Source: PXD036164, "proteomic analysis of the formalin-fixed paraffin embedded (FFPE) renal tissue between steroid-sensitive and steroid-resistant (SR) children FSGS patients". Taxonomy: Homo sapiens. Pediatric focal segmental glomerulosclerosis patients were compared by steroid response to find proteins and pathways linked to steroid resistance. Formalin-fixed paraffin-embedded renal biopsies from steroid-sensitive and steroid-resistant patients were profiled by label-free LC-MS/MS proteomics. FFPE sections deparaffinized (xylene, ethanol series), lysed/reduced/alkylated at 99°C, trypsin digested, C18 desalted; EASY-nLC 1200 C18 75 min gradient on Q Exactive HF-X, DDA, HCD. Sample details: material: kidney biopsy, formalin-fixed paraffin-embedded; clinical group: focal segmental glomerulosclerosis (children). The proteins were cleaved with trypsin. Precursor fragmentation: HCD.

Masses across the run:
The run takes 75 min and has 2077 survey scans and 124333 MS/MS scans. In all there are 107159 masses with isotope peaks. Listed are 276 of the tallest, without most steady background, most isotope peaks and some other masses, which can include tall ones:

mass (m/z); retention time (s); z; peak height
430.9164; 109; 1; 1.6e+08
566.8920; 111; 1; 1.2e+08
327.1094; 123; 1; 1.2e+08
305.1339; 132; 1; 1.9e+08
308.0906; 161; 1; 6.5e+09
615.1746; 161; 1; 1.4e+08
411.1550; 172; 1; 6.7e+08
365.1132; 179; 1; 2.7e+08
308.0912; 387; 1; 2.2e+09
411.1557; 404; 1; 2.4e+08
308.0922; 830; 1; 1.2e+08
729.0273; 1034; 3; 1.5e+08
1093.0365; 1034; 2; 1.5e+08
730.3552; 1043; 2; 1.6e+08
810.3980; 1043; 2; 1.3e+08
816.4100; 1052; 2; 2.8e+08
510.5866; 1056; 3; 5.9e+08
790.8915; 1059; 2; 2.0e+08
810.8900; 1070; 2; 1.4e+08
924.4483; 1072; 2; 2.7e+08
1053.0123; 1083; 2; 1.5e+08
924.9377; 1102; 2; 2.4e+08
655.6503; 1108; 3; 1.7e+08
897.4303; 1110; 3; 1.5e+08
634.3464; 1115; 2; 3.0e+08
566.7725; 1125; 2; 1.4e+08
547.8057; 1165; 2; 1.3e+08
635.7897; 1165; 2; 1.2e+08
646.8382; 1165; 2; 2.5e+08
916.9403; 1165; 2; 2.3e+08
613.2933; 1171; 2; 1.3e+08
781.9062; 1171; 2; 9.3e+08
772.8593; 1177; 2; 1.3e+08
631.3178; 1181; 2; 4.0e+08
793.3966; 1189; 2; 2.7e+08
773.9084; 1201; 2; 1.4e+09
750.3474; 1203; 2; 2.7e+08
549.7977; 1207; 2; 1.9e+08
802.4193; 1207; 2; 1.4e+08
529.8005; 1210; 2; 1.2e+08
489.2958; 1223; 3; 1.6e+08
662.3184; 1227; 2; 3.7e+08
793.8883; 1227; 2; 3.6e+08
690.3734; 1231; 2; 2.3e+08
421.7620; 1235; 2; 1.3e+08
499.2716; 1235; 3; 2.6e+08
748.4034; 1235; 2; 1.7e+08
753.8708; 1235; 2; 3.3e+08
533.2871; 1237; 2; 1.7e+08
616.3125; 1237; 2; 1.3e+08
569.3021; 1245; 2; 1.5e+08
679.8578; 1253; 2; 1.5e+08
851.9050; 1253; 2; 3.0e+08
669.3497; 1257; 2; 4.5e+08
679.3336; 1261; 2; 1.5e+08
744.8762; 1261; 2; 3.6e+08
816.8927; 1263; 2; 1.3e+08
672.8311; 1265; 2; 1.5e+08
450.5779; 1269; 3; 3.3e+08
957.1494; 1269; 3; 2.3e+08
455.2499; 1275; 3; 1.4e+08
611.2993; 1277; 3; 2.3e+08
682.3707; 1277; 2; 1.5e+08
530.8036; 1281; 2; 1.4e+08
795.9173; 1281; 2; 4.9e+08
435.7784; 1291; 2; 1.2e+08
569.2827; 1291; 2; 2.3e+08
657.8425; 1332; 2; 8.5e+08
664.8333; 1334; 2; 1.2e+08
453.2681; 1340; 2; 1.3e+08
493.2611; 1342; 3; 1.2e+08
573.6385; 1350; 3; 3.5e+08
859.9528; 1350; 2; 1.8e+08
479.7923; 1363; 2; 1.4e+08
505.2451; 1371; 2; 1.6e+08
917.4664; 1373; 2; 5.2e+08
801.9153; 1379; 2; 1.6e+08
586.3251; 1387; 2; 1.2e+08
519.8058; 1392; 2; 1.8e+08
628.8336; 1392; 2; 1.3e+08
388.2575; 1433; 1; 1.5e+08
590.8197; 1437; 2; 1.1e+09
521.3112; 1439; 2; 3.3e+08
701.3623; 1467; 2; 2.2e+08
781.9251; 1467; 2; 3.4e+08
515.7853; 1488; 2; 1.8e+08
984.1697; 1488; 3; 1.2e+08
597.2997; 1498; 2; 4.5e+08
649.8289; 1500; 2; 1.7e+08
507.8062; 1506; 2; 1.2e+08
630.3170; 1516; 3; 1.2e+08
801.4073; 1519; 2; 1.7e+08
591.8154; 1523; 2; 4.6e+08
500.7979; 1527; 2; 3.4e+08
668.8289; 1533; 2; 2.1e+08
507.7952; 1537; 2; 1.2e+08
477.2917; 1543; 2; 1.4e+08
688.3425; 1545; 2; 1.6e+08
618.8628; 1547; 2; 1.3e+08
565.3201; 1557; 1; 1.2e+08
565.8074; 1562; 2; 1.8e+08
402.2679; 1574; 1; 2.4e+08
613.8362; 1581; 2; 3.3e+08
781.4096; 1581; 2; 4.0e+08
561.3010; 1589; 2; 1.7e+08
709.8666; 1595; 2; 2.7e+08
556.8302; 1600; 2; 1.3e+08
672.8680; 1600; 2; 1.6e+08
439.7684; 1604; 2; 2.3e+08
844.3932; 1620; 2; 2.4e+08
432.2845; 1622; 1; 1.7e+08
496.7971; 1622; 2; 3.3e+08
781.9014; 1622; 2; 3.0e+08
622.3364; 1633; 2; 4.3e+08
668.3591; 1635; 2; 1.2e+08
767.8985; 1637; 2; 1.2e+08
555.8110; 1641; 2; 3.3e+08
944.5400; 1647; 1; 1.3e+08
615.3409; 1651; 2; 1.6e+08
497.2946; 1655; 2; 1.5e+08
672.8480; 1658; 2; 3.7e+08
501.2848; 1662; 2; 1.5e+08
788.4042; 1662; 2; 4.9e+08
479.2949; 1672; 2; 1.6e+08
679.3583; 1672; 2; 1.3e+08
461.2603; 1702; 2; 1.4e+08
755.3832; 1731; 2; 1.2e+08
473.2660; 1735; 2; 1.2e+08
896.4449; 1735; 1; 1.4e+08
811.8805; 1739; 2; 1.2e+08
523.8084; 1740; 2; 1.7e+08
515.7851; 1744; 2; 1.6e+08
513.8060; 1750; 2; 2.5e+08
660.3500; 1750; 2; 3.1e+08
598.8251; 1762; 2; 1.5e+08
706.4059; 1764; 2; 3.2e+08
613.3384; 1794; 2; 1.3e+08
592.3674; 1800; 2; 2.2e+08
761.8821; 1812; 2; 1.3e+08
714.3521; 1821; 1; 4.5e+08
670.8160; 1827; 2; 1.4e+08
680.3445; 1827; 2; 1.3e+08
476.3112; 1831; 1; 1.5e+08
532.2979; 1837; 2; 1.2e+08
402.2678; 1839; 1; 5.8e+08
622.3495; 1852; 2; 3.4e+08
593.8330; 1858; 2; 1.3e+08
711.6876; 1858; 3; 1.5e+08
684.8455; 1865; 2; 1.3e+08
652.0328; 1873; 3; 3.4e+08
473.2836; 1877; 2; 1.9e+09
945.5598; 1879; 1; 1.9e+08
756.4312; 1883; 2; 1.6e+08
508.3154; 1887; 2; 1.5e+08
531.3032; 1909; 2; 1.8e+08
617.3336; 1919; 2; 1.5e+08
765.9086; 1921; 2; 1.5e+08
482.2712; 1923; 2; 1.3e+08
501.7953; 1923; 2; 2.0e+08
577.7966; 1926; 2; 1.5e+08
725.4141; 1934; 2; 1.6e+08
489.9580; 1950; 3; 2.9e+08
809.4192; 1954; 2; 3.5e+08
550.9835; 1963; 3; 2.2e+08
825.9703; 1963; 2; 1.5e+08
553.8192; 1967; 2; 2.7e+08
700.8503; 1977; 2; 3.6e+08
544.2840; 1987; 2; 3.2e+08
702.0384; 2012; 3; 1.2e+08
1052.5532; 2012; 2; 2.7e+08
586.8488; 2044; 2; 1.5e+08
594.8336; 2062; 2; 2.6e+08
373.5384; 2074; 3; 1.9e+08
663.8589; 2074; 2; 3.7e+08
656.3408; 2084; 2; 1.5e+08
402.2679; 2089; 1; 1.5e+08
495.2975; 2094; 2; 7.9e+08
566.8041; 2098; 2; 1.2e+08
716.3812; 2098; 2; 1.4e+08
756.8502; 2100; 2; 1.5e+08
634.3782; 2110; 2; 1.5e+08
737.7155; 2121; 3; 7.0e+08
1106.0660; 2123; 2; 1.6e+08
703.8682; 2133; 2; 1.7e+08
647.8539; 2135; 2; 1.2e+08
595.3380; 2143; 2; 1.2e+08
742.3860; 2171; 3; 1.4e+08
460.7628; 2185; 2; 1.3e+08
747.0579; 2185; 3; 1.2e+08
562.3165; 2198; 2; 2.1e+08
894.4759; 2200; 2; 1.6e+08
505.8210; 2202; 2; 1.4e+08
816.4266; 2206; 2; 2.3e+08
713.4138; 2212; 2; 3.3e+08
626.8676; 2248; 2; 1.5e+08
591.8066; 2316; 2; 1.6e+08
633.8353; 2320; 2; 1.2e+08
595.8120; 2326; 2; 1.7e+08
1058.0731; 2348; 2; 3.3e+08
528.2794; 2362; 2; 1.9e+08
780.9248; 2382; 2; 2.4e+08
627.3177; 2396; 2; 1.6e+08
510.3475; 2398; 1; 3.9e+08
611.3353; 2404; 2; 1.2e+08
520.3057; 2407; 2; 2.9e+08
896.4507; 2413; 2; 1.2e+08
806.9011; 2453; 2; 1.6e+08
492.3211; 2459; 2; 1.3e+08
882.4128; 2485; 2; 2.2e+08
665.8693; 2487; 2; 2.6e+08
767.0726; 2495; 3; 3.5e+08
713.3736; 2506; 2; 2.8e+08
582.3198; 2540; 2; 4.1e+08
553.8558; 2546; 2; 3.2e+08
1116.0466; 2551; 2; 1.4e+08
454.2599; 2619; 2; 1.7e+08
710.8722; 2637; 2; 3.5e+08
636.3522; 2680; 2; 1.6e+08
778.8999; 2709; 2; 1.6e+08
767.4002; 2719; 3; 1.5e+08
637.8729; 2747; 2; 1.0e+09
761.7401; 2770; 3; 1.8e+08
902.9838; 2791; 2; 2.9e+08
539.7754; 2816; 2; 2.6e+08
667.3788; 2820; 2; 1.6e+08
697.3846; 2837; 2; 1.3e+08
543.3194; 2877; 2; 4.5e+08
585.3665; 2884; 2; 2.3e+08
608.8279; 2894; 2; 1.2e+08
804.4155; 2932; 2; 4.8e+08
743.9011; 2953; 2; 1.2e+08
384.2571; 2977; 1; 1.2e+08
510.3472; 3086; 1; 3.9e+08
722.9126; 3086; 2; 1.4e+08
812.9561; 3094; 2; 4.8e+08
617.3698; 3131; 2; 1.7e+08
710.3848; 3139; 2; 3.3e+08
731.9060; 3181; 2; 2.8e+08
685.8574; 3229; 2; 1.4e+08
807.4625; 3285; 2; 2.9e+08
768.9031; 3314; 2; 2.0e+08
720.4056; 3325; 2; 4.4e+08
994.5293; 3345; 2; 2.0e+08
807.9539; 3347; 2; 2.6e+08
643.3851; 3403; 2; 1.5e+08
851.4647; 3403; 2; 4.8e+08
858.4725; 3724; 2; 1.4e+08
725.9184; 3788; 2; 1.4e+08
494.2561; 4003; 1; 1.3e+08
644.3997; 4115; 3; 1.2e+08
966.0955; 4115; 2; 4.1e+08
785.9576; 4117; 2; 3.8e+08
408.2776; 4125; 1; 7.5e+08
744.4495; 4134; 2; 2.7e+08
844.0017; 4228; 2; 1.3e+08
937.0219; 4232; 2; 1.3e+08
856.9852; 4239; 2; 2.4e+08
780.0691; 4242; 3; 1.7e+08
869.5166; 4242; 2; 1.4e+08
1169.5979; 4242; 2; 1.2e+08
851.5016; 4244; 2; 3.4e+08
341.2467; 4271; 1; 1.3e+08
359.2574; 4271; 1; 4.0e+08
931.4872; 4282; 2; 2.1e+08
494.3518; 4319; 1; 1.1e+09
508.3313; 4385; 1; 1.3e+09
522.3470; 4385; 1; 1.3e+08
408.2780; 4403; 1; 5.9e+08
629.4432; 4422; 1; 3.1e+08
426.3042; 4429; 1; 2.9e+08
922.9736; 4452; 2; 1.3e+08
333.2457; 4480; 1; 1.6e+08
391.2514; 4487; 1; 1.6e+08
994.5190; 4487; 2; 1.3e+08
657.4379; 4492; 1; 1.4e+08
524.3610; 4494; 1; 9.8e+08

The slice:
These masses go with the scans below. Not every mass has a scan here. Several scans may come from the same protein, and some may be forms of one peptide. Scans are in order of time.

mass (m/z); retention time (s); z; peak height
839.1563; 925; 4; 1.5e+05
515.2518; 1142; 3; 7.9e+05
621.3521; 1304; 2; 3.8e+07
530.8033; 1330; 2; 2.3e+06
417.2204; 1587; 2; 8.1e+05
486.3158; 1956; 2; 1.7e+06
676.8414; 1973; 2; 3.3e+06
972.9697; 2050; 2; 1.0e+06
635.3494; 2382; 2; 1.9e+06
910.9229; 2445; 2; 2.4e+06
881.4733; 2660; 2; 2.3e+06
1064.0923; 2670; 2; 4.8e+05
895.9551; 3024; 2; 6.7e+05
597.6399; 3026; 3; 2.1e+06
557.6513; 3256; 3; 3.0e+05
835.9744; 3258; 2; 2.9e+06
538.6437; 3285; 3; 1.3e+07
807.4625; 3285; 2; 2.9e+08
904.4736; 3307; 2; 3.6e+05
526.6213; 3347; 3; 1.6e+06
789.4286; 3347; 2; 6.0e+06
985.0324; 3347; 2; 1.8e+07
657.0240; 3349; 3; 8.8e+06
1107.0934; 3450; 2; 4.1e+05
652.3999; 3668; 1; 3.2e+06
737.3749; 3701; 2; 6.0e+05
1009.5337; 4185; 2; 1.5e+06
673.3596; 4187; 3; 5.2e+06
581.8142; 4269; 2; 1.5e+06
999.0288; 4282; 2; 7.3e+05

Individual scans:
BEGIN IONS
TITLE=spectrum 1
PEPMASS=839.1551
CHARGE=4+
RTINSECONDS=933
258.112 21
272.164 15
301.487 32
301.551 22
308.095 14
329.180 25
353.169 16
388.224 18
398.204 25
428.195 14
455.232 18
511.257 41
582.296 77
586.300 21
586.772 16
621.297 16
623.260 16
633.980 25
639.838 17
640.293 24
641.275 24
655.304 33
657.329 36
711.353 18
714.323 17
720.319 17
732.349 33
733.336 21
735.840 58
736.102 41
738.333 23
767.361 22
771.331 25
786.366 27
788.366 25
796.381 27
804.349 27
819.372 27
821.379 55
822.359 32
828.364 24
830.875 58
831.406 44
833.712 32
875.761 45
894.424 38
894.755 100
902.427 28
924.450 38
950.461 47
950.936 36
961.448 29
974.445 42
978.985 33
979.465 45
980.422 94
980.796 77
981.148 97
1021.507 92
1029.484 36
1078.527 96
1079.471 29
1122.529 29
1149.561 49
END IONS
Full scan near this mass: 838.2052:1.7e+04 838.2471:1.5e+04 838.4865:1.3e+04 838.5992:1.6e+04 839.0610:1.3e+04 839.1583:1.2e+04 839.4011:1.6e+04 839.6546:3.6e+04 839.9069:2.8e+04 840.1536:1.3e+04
Annotated peaks: 796.381 y16^2+, 640.293 b6, 1021.507 b10, 511.257 b10^2+, 1078.527 b11 +G
Best candidate: M[Oxidation]HLGGQIPNGGTALPEGGGAAQENGSEQSTVSGAR selected as M+2, 40%

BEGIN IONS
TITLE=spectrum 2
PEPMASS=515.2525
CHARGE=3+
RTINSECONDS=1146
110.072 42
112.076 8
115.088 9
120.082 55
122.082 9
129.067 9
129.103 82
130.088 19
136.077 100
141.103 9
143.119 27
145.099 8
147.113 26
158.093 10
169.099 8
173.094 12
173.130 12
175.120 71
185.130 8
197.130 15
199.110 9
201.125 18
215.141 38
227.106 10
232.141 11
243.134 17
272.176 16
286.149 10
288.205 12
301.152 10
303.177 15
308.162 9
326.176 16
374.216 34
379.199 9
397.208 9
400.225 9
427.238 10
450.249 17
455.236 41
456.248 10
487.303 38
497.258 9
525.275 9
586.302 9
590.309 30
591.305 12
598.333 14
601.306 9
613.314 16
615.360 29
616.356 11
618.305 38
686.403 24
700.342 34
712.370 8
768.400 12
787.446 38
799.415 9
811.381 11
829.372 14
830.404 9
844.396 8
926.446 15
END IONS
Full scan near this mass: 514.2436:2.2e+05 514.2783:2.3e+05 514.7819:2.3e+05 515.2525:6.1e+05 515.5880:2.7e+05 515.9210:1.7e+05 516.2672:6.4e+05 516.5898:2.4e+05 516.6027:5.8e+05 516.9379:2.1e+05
Annotated peaks: 175.120 y1 +R, 303.177 y2 +Q, 450.249 y3 +F, 613.314 y4 +Y, 700.342 y5 +S, 829.372 y6 +E, 926.446 y7 +P, 455.236 b4, 618.305 b5 +Y, 844.396 b7 +PE, 158.093 y1-NH3, 286.149 y2-NH3, 811.381 y6-H2O, 590.309 a5, 120.082 imm F, 136.077 imm Y
Best candidate: RPSNYPESYFQR, 99%

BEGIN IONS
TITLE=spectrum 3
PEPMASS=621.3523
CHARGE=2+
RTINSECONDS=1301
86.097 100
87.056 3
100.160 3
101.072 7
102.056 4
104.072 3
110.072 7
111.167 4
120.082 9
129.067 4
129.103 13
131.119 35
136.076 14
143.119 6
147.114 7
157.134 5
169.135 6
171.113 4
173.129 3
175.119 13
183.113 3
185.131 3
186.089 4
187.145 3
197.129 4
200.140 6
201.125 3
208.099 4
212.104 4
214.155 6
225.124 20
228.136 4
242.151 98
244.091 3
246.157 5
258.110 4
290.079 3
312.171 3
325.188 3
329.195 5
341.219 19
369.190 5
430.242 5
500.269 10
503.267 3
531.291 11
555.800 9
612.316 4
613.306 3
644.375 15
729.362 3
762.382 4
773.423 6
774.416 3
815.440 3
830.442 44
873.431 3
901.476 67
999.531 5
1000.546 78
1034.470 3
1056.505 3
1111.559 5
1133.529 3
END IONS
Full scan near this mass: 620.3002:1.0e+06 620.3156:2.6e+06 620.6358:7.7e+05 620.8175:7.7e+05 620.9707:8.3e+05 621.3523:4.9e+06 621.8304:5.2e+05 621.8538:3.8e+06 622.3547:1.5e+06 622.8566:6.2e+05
Annotated peaks: 175.119 y1 +R, 329.195 y3 +GP, 430.242 y4 +T, 531.291 y5 +T, 644.375 y6 +I, 773.423 y7 +E, 830.442 y8 +G, 901.476 y9 +A, 1000.546 y10 +V, 242.151 b2 +LQ, 341.219 b3 +V, 312.171 y3-NH3, 555.800 y11-H2O^2+, 225.124 b2-NH3, 214.155 a2, 129.067 internal-AG, 143.119 internal-VA-CO, 171.113 internal-VA, 200.140 internal-QV-CO, 228.136 internal-QV, 258.110 internal-AGE, 86.097 imm L/I, 101.072 imm Q, 102.056 imm E
Best candidate: LQVAGEITTGPR, 99%

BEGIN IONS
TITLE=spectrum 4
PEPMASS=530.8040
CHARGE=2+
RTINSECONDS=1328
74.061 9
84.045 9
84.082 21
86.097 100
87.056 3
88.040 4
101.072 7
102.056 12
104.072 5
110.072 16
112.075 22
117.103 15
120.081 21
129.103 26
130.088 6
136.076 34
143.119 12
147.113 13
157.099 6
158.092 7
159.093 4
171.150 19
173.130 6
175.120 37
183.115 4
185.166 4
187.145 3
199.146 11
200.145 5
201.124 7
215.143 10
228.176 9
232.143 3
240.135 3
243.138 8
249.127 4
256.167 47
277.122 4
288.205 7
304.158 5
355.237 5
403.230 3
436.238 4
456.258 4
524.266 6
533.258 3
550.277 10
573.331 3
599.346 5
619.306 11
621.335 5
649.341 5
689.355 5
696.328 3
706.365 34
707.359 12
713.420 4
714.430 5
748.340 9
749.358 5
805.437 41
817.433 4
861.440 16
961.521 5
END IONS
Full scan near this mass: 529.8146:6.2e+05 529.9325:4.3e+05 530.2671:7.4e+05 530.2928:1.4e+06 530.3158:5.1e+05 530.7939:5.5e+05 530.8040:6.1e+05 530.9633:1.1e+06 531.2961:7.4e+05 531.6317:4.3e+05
Annotated peaks: 175.120 y1 +R, 232.143 y2 +G, 436.238 y4 +GF, 550.277 y5 +N, 649.341 y6 +V, 706.365 y7 +G, 805.437 y8 +V, 961.521 y9 +K[Formyl], 256.167 b2 +VK[Formyl], 355.237 b3 +V, 158.092 y1-NH3, 533.258 y5-NH3, 228.176 a2, 87.056 imm N, 120.081 imm F
Best candidate: VK[Formyl]VGVNGFGR, 60%; or [Formyl]-VKVGVNGFGR, 30%
These differ only in where the modification sits.

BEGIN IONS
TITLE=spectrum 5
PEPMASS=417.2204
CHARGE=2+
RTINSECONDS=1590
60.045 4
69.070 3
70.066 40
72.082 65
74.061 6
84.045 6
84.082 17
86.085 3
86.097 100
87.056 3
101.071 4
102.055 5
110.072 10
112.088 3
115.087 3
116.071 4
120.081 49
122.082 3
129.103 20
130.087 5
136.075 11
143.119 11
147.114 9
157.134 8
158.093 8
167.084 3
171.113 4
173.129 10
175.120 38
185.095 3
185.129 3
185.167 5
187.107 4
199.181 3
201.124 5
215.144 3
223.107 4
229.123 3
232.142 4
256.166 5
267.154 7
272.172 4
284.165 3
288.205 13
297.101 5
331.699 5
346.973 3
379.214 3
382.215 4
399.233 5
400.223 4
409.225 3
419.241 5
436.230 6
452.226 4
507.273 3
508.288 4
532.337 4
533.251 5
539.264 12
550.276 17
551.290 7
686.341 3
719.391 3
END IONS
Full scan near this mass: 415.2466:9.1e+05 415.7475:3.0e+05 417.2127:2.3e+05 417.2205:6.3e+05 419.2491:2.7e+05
Annotated peaks: 175.120 y1 +R, 232.142 y2 +G, 379.214 y3 +F, 436.230 y4 +G, 550.276 y5 +N, 185.095 b2 +[Formyl]-VG, 284.165 b3 +V, 158.093 y1-NH3, 533.251 y5-NH3, 167.084 b2-H2O, 256.166 a3, 72.082 imm V, 87.056 imm N, 112.088 imm R-NH3, 120.081 imm F
Best candidate: [Formyl]-VGVNGFGR, 90%

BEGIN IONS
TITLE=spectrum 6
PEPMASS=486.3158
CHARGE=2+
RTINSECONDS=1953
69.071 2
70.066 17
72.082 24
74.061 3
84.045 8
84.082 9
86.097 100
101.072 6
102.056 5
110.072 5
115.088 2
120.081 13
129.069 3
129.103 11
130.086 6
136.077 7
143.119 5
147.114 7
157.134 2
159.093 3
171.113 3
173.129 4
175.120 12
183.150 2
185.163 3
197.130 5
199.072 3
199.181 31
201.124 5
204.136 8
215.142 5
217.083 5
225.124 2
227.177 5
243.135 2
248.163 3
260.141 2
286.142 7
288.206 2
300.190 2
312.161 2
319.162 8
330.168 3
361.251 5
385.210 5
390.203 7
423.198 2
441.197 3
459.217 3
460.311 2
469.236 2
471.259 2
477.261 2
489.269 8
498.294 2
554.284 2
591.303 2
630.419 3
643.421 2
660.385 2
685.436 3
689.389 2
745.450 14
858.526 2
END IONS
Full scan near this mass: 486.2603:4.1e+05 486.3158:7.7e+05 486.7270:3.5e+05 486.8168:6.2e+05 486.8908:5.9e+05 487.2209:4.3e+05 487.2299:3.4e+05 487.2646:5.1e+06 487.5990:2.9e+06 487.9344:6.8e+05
Annotated peaks: 147.114 y1 +K, 248.163 y2 +T, 361.251 y3 +L, 460.311 y4 +V, 630.419 y6 +GI, 745.450 y7 +D, 858.526 y8 +I, 227.177 b2 +LI, 129.103 y1-H2O, 130.086 y1-NH3, 199.181 a2, 143.119 internal-GI-CO, 171.113 internal-GI, 197.130 internal-LT-H2O, 215.142 internal-LT, 286.142 internal-IDG, 385.210 internal-DGIV, 72.082 imm V, 74.061 imm T, 84.082 imm K-NH3, 86.097 imm L/I
Best candidate: LIDGIVLTK, 98%

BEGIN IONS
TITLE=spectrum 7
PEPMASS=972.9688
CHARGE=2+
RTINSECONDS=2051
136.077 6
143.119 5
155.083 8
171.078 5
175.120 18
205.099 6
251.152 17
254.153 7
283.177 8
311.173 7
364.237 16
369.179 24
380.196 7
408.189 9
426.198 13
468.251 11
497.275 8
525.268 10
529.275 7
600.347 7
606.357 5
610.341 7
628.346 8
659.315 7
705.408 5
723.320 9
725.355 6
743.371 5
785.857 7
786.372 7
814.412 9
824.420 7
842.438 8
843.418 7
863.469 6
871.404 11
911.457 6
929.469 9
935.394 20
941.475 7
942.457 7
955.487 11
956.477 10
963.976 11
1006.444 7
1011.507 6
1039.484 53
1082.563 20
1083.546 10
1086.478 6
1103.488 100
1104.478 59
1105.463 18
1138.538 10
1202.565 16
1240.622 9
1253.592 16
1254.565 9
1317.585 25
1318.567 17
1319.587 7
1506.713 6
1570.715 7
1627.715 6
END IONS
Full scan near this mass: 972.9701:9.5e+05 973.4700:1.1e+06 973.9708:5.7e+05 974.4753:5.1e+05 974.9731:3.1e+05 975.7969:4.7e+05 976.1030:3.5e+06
Annotated peaks: 175.120 y1 +R, 723.320 y6, 935.394 y8 +PD, 1006.444 y9 +A, 1103.488 y10 +P, 1202.565 y11 +V, 1317.585 y12 +D, 1570.715 y15 +PGV, 785.857 y15^2+, 1627.715 y16 +G, 205.099 b2 +GF, 529.275 b6, 628.346 b7 +V, 743.371 b8 +D, 842.438 b9 +V, 659.315 y6-CH4SO, 1039.484 y10-CH4SO, 1086.478 y10-NH3, 610.341 b7-H2O, 725.355 b8-H2O, 824.420 b9-H2O, 963.976 parent-H2O^2+, 254.153 internal-PGV, 311.173 internal-GPGV, 369.179 internal-PGVD, 468.251 internal-PGVDV
Best candidate: GFIGPGVDVPAPDM[Oxidation]NTGER, 99%

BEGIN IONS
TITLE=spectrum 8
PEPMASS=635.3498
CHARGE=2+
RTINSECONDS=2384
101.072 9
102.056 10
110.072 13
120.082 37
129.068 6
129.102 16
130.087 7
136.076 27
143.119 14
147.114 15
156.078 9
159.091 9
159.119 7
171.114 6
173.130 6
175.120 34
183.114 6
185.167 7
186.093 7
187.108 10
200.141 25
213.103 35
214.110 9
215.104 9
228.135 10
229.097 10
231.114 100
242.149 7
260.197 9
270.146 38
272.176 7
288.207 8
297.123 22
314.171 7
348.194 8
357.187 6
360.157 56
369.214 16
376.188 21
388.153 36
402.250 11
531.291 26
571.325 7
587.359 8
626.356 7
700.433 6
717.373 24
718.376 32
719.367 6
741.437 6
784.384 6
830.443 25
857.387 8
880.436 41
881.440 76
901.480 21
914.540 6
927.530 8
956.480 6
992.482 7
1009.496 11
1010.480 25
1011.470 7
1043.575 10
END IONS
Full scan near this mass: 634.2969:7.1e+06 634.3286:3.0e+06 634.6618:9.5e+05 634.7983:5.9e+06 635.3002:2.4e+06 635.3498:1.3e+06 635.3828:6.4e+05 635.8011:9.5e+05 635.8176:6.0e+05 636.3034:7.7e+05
Against scan 3, this peptide measures about 27.99 Da heavier. Recurring here: scan 3's y1, y5, y8 and y9. Shifted by that mass: scan 3's b2 to 270.146, b3 to 369.214.
Annotated peaks: 175.120 y1 +R, 272.176 y2 +P, 531.291 y5 +TTG, 830.443 y8 +GEI, 901.480 y9 +A, 270.146 b2 +[Formyl]-LQ, 369.214 b3 +V, 242.149 a2, 101.072 imm Q, 102.056 imm E
Best candidate: [Formyl]-LQVAGEITTGPR, 90%

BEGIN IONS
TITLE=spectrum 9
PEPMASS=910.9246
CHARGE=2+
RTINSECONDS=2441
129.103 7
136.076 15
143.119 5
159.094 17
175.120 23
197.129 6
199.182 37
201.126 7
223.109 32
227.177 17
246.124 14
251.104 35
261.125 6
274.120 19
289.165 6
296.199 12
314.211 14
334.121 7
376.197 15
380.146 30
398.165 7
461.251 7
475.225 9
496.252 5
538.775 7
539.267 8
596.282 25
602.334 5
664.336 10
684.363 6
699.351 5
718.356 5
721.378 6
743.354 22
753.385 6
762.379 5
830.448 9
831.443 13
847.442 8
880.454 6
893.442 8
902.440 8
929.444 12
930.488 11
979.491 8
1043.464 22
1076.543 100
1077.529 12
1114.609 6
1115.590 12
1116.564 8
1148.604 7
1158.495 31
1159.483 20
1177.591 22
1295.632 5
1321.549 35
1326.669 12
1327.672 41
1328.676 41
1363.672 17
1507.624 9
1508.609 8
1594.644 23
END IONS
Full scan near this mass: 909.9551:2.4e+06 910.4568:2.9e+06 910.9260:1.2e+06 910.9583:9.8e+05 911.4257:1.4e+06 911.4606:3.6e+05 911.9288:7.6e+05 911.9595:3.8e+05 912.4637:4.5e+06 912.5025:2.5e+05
Annotated peaks: 175.120 y1 +R, 289.165 y2 +N, 376.197 y3 +S, 539.267 y4 +Y, 596.282 y5 +G, 743.354 y6 +F, 1043.464 y8 +NE[Carbamidomethyl], 1158.495 y9 +D, 1321.549 y10 +Y, 1507.624 y11 +W, 1594.644 y12 +S, 227.177 b2 +LI, 314.211 b3 +S, 296.199 b3-H2O, 199.182 a2, 136.076 imm Y, 159.094 imm W
Best candidate: LISWYDNE[Carbamidomethyl]FGYSNR, 70%

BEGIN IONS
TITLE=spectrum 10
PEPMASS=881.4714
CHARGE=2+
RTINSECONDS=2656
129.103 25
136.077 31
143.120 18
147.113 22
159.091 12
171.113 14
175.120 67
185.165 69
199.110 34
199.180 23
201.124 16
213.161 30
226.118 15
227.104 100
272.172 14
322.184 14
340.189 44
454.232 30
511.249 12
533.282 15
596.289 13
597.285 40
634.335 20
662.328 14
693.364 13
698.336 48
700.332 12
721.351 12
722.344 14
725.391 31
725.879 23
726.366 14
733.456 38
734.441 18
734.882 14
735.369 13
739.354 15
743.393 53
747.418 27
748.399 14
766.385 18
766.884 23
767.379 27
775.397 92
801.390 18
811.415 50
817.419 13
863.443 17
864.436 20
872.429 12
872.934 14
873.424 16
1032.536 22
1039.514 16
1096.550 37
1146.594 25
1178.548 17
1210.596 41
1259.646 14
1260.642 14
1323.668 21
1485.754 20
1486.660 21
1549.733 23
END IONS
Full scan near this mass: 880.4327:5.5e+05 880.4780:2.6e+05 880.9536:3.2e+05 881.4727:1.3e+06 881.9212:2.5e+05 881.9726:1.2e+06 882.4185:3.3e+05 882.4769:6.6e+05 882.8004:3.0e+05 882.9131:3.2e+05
Annotated peaks: 175.120 y1 +R, 322.184 y2 +F, 597.285 y5 +GM[Oxidation]A, 698.336 y6 +T, 811.415 y7 +L, 1039.514 y8 +K[Succinyl], 1096.550 y9 +G, 1210.596 y10 +N, 1323.668 y11 +L, 662.328 y11^2+, 775.397 y13^2+ +PE, 213.161 b2 +VI, 533.282 y5-CH4SO, 634.335 y6-CH4SO, 747.418 y7-CH4SO, 1146.594 y10-CH4SO, 743.393 y13-CH4SO^2+, 766.385 y13-H2O^2+, 766.884 y13-NH3^2+, 185.165 a2, 872.934 parent-NH3^2+, 340.189 internal-IPE, 454.232 internal-PELN
Best candidate: VIPELNGK[Succinyl]LTGM[Oxidation]AFR, 90%

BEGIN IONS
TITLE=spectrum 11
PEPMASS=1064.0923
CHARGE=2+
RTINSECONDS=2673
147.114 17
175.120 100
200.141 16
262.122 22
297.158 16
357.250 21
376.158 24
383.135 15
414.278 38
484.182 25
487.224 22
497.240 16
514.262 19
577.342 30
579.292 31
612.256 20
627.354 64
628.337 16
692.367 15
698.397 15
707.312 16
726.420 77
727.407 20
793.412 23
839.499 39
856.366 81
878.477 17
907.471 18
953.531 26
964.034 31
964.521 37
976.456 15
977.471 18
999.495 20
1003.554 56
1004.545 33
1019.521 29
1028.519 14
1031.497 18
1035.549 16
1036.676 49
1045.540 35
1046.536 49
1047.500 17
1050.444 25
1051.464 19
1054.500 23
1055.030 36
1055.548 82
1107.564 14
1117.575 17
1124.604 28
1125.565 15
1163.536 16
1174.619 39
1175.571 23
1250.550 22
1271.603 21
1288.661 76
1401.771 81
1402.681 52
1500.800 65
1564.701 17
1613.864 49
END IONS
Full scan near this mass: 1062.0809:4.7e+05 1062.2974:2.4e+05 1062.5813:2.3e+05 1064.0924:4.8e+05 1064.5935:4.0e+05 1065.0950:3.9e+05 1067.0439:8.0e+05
Annotated peaks: 175.120 y1 +R, 579.292 y4 +FQE, 692.367 y5 +I, 793.412 y6 +T, 1003.554 y8 +PI, 1174.619 y10 +GN, 1288.661 y11 +N, 1401.771 y12 +I, 1500.800 y13 +V, 964.034 y17^2+, 514.262 b5, 627.354 b6 +L, 726.420 b7 +V, 839.499 b8 +I, 953.531 b9 +N, 1124.604 b11 +GN, 497.240 b5-NH3, 1107.564 b11-NH3, 1055.548 parent-NH3^2+
Best candidate: AENGK[Methyl]LVINGNPITIFQER, 85%

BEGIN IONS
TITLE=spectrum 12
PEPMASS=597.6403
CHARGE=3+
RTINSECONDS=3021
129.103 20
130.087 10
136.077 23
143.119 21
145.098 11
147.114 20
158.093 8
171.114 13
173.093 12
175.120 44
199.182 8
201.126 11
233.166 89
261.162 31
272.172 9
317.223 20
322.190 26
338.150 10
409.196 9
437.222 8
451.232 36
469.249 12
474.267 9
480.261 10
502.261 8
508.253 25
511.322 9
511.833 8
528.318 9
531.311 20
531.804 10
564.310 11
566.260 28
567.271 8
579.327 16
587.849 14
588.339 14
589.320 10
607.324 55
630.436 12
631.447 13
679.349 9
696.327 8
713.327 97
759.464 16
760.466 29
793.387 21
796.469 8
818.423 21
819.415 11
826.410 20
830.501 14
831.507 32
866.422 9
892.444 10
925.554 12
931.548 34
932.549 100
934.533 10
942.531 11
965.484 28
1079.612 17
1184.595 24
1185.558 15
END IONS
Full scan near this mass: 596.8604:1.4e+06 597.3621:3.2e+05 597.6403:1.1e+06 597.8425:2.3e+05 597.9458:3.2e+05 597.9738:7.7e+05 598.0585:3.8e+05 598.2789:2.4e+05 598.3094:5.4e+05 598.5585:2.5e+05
Annotated peaks: 175.120 y1 +R, 322.190 y2 +F, 451.232 y3 +E, 566.260 y4 +D, 713.327 y5 +F, 826.410 y6 +I, 1184.595 y9 +PNF, 171.114 b2 +VA, 508.253 b5 +EAH, 607.324 b6 +V, 818.423 b8 +PN, 965.484 b9 +F, 158.093 y1-NH3, 589.320 b6-H2O, 143.119 a2, 480.261 a5, 579.327 a6, 338.150 internal-EAH
Best candidate: VAEAHVPNFIFDEFR, 99%
Further peaks fit a co-eluting peptide: LFTAESLIGLK [z=2] - 147.114 y1, 261.162 b2, 317.223 y3, 759.464 y7, 830.501 y8, 931.548 y9

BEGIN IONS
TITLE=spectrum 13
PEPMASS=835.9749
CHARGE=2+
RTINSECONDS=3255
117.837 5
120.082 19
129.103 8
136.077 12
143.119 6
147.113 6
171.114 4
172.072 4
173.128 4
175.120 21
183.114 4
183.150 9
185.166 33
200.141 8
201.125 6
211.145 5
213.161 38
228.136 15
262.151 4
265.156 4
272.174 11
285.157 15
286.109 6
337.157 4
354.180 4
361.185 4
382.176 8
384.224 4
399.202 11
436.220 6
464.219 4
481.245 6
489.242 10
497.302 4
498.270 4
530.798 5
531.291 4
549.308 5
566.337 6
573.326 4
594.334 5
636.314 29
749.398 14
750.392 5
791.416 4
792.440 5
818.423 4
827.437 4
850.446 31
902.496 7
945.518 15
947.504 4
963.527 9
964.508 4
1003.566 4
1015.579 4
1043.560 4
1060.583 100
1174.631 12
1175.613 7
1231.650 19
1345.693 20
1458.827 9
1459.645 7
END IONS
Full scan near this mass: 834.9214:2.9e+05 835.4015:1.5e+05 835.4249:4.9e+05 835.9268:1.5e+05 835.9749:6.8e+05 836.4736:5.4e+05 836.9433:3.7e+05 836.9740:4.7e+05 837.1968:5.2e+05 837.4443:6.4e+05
Annotated peaks: 175.120 y1 +R, 361.185 y2 +E[Carbamidomethyl], 489.242 y3 +Q, 636.314 y4 +F, 749.398 y5 +I, 850.446 y6 +T, 963.527 y7 +I, 1060.583 y8 +P, 530.798 y8^2+, 1174.631 y9 +N, 1231.650 y10 +G, 1345.693 y11 +N, 213.161 b2 +LV, 945.518 y7-H2O, 1043.560 y8-NH3, 594.334 b6-NH3, 185.166 a2, 172.072 internal-NG, 183.150 internal-PI-CO, 200.141 internal-IN-CO, 211.145 internal-PI, 228.136 internal-IN, 285.157 internal-ING, 384.224 internal-VING, 399.202 internal-INGN, 120.082 imm F
Best candidate: LVINGNPITIFQE[Carbamidomethyl]R, 90%

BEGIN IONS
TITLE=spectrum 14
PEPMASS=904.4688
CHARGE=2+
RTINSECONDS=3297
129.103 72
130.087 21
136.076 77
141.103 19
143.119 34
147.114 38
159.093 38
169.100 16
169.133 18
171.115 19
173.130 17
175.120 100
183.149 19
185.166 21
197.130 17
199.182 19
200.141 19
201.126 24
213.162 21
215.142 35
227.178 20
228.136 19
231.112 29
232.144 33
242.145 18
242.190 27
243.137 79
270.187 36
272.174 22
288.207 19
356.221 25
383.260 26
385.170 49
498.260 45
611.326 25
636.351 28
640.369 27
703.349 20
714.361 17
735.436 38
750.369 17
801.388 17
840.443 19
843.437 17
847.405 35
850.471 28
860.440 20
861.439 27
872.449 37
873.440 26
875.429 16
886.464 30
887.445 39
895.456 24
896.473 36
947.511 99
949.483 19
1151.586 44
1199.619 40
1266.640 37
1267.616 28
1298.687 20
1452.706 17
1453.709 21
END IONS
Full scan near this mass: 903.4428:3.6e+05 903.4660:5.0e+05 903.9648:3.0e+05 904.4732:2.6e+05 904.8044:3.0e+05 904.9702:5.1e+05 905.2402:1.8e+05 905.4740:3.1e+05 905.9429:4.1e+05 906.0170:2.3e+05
Annotated peaks: 175.120 y1 +R, 232.144 y2 +G, 636.351 y6, 735.436 y7 +V, 850.471 y8 +D, 947.511 y9 +P, 1151.586 y11 +GF, 1266.640 y12 +D, 1452.706 y13 +W, 243.137 b2 +LE, 356.221 b3 +I, 714.361 b6 +WDG, 215.142 a2, 895.456 parent-H2O^2+, 159.093 imm W, 1453.709 y13 M+1
Best candidate: LEIWDGFPDVGPHIGR, 99%

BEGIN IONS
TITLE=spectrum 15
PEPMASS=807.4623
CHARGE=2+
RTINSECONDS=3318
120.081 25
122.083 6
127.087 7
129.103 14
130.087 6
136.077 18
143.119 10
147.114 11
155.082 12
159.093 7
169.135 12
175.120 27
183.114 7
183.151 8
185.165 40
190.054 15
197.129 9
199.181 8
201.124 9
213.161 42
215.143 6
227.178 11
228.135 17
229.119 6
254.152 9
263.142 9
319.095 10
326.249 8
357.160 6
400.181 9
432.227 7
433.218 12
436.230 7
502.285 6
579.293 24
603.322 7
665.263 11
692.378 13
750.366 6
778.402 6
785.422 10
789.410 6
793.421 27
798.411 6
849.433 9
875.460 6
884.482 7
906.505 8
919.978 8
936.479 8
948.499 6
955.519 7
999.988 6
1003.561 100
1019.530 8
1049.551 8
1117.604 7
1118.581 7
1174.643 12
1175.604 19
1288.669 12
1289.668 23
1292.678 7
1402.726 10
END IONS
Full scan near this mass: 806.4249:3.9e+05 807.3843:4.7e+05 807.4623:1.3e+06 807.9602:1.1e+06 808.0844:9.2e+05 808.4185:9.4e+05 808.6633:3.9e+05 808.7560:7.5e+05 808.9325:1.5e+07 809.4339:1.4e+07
Compared with scan 13, the neutral mass is about 57.03 Da lighter. The peaks in common include scan 13's b2 and y1. Shifted by that mass: scan 13's y3 to 432.227, y4 to 579.293, y5 to 692.378, y6 to 793.421, y7 to 906.505.
Annotated peaks: 175.120 y1 +R, 432.227 y3 +QE, 579.293 y4 +F, 692.378 y5 +I, 793.421 y6 +T, 906.505 y7 +I, 1003.561 y8 +P, 502.285 y8^2+, 1117.604 y9 +N, 1174.643 y10 +G, 1288.669 y11 +N, 213.161 b2 +LV, 326.249 b3 +I, 185.165 a2, 228.135 internal-IN, 120.081 imm F
Best candidate: LVINGNPITIFQER, 99%

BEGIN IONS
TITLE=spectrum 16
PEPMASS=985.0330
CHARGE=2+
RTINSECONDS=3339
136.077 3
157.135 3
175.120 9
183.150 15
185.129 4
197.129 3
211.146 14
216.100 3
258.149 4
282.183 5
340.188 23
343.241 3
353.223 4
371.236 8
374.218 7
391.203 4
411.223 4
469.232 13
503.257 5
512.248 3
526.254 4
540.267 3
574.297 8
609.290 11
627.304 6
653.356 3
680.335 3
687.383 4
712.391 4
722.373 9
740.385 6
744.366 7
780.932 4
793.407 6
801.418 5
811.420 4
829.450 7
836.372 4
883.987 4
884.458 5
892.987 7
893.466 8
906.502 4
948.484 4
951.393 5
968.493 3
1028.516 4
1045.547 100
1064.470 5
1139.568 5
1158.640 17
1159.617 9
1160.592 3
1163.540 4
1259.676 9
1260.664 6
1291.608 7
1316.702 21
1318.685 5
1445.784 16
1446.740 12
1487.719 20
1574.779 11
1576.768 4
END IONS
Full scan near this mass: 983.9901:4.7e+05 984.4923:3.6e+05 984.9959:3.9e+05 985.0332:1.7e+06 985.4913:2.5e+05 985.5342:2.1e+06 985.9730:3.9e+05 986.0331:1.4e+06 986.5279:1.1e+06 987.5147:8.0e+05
Annotated peaks: 175.120 y1 +R, 374.218 y3 +AQ, 503.257 y4 +E, 574.297 y5 +A, 687.383 y6 +L, 801.418 y7 +N, 948.484 y8 +F, 1045.547 y9 +P, 1158.640 y10 +L, 1259.676 y11 +T, 1316.702 y12 +G, 1574.779 y14 +EE, 185.129 b2 +IA, 282.183 b3 +P, 653.356 b6 +LEE, 811.420 b8 +GT, 1028.516 y9-NH3, 884.458 y16-NH3^2+, 793.407 b8-H2O, 906.502 b9-H2O, 157.135 a2, 183.150 internal-PL-CO, 211.146 internal-PL, 340.188 internal-PLE, 411.223 internal-APLE, 469.232 internal-PLEE, 526.254 internal-PLEEG, 627.304 internal-PLEEGT
Best candidate: IAPLEEGTLPFNLAEAQR, 99%

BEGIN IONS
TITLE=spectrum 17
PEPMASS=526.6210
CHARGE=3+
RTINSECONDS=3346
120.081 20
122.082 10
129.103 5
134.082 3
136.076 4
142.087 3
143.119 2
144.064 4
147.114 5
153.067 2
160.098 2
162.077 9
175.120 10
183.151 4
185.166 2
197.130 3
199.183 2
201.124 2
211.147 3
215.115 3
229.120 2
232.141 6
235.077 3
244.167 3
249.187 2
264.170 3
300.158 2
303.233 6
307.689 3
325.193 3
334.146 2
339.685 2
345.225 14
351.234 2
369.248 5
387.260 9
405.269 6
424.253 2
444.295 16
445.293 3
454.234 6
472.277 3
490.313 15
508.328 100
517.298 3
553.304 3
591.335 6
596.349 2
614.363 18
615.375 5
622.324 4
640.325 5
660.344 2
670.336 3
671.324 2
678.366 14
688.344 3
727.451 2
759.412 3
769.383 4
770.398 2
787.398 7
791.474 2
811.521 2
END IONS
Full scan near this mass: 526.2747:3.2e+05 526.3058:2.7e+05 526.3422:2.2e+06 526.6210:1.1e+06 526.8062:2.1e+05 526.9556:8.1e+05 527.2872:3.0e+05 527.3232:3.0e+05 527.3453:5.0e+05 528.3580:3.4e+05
Annotated peaks: 175.120 y1 +R, 232.141 y2 +G, 345.225 y3 +I, 444.295 y4 +V, 591.335 y5 +M[Oxidation], 678.366 y6 +S, 339.685 y6^2+, 197.130 b2 +VP, 424.253 b4 +IN, 553.304 b5 +E, 640.325 b6 +S, 787.398 b7 +F, 215.115 y2-NH3, 614.363 y6-CH4SO, 660.344 y6-H2O, 307.689 y6-CH4SO^2+, 727.451 y7-CH4SO, 622.324 b6-H2O, 769.383 b7-H2O, 759.412 a7, 334.146 internal-SM[Oxidation]V, 454.234 internal-PINE, 120.081 imm F
Best candidate: VPINESFISM[Oxidation]VIGR, 99%

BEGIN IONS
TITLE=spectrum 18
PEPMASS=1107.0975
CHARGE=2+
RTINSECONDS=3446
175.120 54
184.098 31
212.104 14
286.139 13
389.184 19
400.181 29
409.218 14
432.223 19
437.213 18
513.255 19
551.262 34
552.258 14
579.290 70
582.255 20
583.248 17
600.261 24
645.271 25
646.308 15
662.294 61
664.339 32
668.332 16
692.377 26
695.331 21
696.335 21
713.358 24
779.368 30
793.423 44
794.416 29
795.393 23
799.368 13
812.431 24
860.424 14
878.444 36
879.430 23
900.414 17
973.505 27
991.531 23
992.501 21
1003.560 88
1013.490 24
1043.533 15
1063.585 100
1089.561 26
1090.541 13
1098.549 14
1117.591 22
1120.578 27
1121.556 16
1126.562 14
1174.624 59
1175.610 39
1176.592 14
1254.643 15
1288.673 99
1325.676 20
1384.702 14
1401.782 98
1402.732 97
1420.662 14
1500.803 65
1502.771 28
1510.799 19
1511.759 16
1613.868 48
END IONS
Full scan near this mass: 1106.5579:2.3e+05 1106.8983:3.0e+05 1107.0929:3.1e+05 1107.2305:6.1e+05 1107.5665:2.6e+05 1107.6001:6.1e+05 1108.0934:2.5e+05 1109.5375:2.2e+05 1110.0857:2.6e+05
Against scan 11, this peptide measures about 86.01 Da heavier. Recurring here: scan 11's y1, y4, y5, y6, y8, y10, y11 and y13. Moved by the same mass: scan 11's b5 to 600.261, b6 to 713.358.
Annotated peaks: 175.120 y1 +R, 432.223 y3 +QE, 579.290 y4 +F, 692.377 y5 +I, 793.423 y6 +T, 1003.560 y8 +PI, 1117.591 y9 +N, 1174.624 y10 +G, 1288.673 y11 +N, 1500.803 y13 +VI, 600.261 b5, 713.358 b6 +L, 1384.702 y12-NH3, 582.255 b5-H2O, 695.331 b6-H2O, 794.416 b7-H2O, 795.393 b7-NH3, 1402.732 b13-H2O, 212.104 internal-NP, 286.139 internal-GK[Succinyl], 400.181 internal-NGK[Succinyl]
Best candidate: AENGK[Succinyl]LVINGNPITIFQER, 90%

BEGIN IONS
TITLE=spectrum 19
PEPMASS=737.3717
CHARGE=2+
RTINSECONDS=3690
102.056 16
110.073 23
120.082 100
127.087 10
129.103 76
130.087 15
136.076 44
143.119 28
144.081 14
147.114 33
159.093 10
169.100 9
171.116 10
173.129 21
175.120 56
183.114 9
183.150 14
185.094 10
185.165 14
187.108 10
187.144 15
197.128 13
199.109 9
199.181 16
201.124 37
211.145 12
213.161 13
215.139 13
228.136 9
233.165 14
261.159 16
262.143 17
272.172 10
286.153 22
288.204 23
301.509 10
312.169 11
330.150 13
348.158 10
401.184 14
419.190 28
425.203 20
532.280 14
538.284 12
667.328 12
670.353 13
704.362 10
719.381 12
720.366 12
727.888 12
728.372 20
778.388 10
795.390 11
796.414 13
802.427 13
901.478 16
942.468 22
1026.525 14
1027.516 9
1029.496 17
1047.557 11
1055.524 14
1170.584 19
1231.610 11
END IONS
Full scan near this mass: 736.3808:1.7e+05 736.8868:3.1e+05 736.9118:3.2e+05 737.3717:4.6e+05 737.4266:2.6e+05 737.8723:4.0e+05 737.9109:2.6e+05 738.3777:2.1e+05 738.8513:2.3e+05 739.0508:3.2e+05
Annotated peaks: 147.114 y1 +K, 262.143 y2 +D, 425.203 y3 +Y, 538.284 y4 +I, 667.328 y5 +E, 795.390 y6 +Q, 942.468 y7 +F, 1055.524 y8 +I, 1170.584 y9 +D, 419.190 b3 +[Formyl]-FKD, 532.280 b4 +I, 129.103 y1-H2O, 130.087 y1-NH3, 286.153 b2-H2O, 401.184 b3-H2O, 728.372 parent-H2O^2+, 102.056 imm E, 120.082 imm F, 136.076 imm Y
Best candidate: [Formyl]-FKDIFQEIYDK, 80%; or FK[Formyl]DIFQEIYDK, 5%
These differ only in where the modification sits.

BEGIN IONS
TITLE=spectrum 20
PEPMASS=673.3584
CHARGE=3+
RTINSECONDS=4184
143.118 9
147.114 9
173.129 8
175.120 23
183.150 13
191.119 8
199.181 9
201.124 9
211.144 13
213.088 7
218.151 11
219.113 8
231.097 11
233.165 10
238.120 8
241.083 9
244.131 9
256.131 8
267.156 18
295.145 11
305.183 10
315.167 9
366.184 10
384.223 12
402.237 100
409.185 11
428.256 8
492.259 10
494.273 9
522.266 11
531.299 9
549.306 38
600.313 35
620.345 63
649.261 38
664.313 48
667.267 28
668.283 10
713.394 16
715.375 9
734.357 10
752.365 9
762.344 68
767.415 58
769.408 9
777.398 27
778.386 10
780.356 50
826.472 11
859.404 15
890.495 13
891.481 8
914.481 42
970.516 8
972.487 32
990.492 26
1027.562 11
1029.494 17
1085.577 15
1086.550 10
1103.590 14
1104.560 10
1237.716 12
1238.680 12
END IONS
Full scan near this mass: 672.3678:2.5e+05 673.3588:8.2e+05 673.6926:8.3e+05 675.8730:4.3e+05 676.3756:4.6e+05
Annotated peaks: 175.120 y1 +R, 492.259 y4 +M[Oxidation]AV, 664.313 y6 +GD, 777.398 y7 +L, 890.495 y8 +L, 244.131 b3 +SGV, 315.167 b4 +A, 859.404 b8, 1029.494 b10 +VA, 238.120 y4-NH3^2+, 295.145 y5-H2O^2+, 600.313 y6-CH4SO, 713.394 y7-CH4SO
Best candidate: SGVAWTQEVAVLLGDM[Oxidation]AVR, 90%

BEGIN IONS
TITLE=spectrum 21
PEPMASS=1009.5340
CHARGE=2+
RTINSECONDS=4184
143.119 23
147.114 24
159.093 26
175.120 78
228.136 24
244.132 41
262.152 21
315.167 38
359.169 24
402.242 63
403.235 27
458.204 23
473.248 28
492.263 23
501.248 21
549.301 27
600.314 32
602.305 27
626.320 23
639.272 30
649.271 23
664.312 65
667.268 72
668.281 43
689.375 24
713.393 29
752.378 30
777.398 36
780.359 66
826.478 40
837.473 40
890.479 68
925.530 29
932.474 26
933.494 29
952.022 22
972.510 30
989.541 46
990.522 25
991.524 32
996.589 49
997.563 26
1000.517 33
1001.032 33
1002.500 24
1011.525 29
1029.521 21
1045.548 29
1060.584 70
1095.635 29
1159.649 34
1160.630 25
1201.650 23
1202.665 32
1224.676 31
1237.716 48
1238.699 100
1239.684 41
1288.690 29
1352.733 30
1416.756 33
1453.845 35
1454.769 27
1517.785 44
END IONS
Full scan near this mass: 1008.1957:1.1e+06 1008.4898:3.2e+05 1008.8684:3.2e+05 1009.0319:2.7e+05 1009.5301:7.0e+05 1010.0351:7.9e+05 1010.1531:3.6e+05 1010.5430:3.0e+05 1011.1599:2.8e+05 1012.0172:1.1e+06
The same neutral mass as scan 20, in a different charge state and at about the same time. The peaks in common include scan 20's b3, b4, y1, y4, y6, y7 and y8.
Annotated peaks: 175.120 y1 +R, 492.263 y4 +M[Oxidation]AV, 664.312 y6 +GD, 777.398 y7 +L, 890.479 y8 +L, 989.541 y9 +V, 1060.584 y10 +A, 1159.649 y11 +V, 1288.690 y12 +E, 1416.756 y13 +Q, 1517.785 y14 +T, 244.132 b3 +SGV, 315.167 b4 +A, 501.248 b5 +W, 602.305 b6 +T, 600.314 y6-CH4SO, 713.393 y7-CH4SO, 826.478 y8-CH4SO, 972.510 y9-NH3, 996.589 y10-CH4SO, 1000.517 parent-H2O^2+, 228.136 internal-GVA, 159.093 imm W
Best candidate: SGVAWTQEVAVLLGDM[Oxidation]AVR, 99%

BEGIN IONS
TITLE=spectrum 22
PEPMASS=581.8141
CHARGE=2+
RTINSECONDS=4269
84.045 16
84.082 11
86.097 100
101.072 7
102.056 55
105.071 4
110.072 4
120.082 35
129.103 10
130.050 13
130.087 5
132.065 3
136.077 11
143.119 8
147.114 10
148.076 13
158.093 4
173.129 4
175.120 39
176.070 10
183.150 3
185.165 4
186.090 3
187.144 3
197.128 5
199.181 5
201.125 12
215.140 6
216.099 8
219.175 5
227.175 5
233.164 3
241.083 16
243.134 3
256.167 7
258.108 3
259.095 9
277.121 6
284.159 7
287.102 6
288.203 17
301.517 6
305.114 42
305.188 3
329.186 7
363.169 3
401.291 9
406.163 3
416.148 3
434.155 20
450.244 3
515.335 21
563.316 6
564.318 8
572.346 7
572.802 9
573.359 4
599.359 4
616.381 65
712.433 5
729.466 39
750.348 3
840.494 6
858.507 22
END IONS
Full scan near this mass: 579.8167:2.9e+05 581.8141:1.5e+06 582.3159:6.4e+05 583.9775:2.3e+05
Annotated peaks: 175.120 y1 +R, 288.203 y2 +I, 401.291 y3 +L, 515.335 y4 +N, 616.381 y5 +T, 729.466 y6 +L, 858.507 y7 +E, 176.070 b1 +[Formyl]-F, 305.114 b2 +E, 434.155 b3 +E, 158.093 y1-NH3, 599.359 y5-NH3, 712.433 y6-NH3, 840.494 y7-H2O, 287.102 b2-H2O, 416.148 b3-H2O, 148.076 a1, 277.121 a2, 406.163 a3, 572.802 parent-H2O^2+, 187.144 internal-LT-CO, 197.128 internal-LT-H2O, 199.181 internal-LI-CO, 215.140 internal-LT, 216.099 internal-TN, 227.175 internal-LI, 241.083 internal-EE-H2O, 243.134 internal-EL, 259.095 internal-EE, 84.045 imm E-H2O, 86.097 imm L/I, 102.056 imm E, 120.082 imm F
Best candidate: [Formyl]-FEELTNLIR, 85%

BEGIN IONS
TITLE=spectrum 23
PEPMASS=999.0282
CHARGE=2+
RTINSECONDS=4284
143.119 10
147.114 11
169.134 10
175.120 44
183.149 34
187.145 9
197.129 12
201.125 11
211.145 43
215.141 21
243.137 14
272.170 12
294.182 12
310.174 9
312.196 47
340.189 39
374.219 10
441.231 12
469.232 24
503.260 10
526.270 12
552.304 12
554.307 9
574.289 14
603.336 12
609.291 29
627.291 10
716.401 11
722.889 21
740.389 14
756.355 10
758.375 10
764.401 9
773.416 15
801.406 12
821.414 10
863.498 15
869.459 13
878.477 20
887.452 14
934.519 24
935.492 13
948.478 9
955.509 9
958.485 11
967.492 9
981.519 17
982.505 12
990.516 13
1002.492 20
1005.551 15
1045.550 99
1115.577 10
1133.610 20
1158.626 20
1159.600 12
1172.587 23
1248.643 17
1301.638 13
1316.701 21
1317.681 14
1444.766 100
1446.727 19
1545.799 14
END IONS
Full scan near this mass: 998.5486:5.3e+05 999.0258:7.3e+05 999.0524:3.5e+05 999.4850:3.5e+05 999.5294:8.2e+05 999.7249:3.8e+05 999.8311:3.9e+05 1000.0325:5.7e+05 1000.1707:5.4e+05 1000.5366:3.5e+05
Compared with scan 16, the neutral mass is about 27.99 Da heavier. The peaks in common include scan 16's y3, y4, y5, y7, y8, y9, y10 and y12. Shifted by that mass: scan 16's b3 to 310.174.
Annotated peaks: 175.120 y1 +R, 374.219 y3 +AQ, 503.260 y4 +E, 574.289 y5 +A, 801.406 y7 +NL, 948.478 y8 +F, 1045.550 y9 +P, 1158.626 y10 +L, 1316.701 y12 +GT, 310.174 b3 +[Formyl]-IAP, 552.304 b5 +LE, 821.414 b8-H2O, 990.516 parent-NH3^2+, 340.189 internal-PLE, 469.232 internal-PLEE
Best candidate: [Formyl]-IAPLEEGTLPFNLAEAQR, 85%

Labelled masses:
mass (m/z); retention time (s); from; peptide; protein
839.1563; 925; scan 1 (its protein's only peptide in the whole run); M[Oxidation]HLGGQIPNGGTALPEGGGAAQENGSEQSTVSGAR selected as M+2 (only a guess); SALL2, if the peptide is right (rests on one peptide)
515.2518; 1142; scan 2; RPSNYPESYFQR; WASHC5
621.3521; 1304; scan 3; LQVAGEITTGPR; SLC25A13 (or a close relative)
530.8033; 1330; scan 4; VK[Formyl]VGVNGFGR (site uncertain); GAPDH
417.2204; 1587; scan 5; [Formyl]-VGVNGFGR; GAPDH
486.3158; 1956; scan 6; LIDGIVLTK; SRPRA
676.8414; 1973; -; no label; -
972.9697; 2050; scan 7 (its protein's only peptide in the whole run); GFIGPGVDVPAPDM[Oxidation]NTGER; GLUD2 (rests on one peptide)
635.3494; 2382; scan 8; [Formyl]-LQVAGEITTGPR; SLC25A13 (or a close relative)
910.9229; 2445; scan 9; LISWYDNE[Carbamidomethyl]FGYSNR (uncertain); GAPDH, if the peptide is right
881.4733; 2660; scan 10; VIPELNGK[Succinyl]LTGM[Oxidation]AFR; GAPDH
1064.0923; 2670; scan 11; AENGK[Methyl]LVINGNPITIFQER; GAPDH
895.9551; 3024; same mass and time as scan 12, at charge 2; VAEAHVPNFIFDEFR; WASHC5
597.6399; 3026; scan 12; VAEAHVPNFIFDEFR; WASHC5
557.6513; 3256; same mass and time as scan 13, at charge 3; LVINGNPITIFQE[Carbamidomethyl]R; GAPDH
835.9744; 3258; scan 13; LVINGNPITIFQE[Carbamidomethyl]R; GAPDH
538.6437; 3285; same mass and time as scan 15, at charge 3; LVINGNPITIFQER; GAPDH
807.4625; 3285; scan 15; LVINGNPITIFQER; GAPDH
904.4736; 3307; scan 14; LEIWDGFPDVGPHIGR; NRP1
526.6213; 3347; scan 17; VPINESFISM[Oxidation]VIGR; WASHC5
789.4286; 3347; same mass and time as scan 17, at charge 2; VPINESFISM[Oxidation]VIGR; WASHC5
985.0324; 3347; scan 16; IAPLEEGTLPFNLAEAQR; SLC25A13
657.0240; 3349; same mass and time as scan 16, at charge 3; IAPLEEGTLPFNLAEAQR; SLC25A13
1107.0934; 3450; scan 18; AENGK[Succinyl]LVINGNPITIFQER; GAPDH
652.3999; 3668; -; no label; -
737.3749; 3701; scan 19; [Formyl]-FKDIFQEIYDK (site uncertain); IDH1
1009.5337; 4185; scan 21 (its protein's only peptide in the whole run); SGVAWTQEVAVLLGDM[Oxidation]AVR; KCP (rests on one peptide)
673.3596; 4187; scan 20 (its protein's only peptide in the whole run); SGVAWTQEVAVLLGDM[Oxidation]AVR; KCP (rests on one peptide)
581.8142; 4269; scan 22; [Formyl]-FEELTNLIR; EIF3CL (or a close relative)
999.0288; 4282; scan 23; [Formyl]-IAPLEEGTLPFNLAEAQR; SLC25A13

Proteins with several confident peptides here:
- Scans 2, 12 and 17: 3 peptides of WASH complex subunit 5 (WASHC5, Q12768). These scans cover residues 203-228 and 1142-1156 of its 1159 residues.
- Scans 3, 8, 16 and 23: 2 peptides of Electrogenic aspartate/glutamate antiporter SLC25A13, mitochondrial (SLC25A13, Q9UJS0). These scans cover residues 293-310 and 456-467 of its 675 residues. 1 of the peptides could also come from a close relative.
- Scans 4, 5, 10, 11, 13, 15 and 18: 5 peptides of Glyceraldehyde-3-phosphate dehydrogenase (GAPDH, P04406). These scans cover residues 4-13, 62-80 and 220-234 of its 335 residues. Scan 9 may belong here too.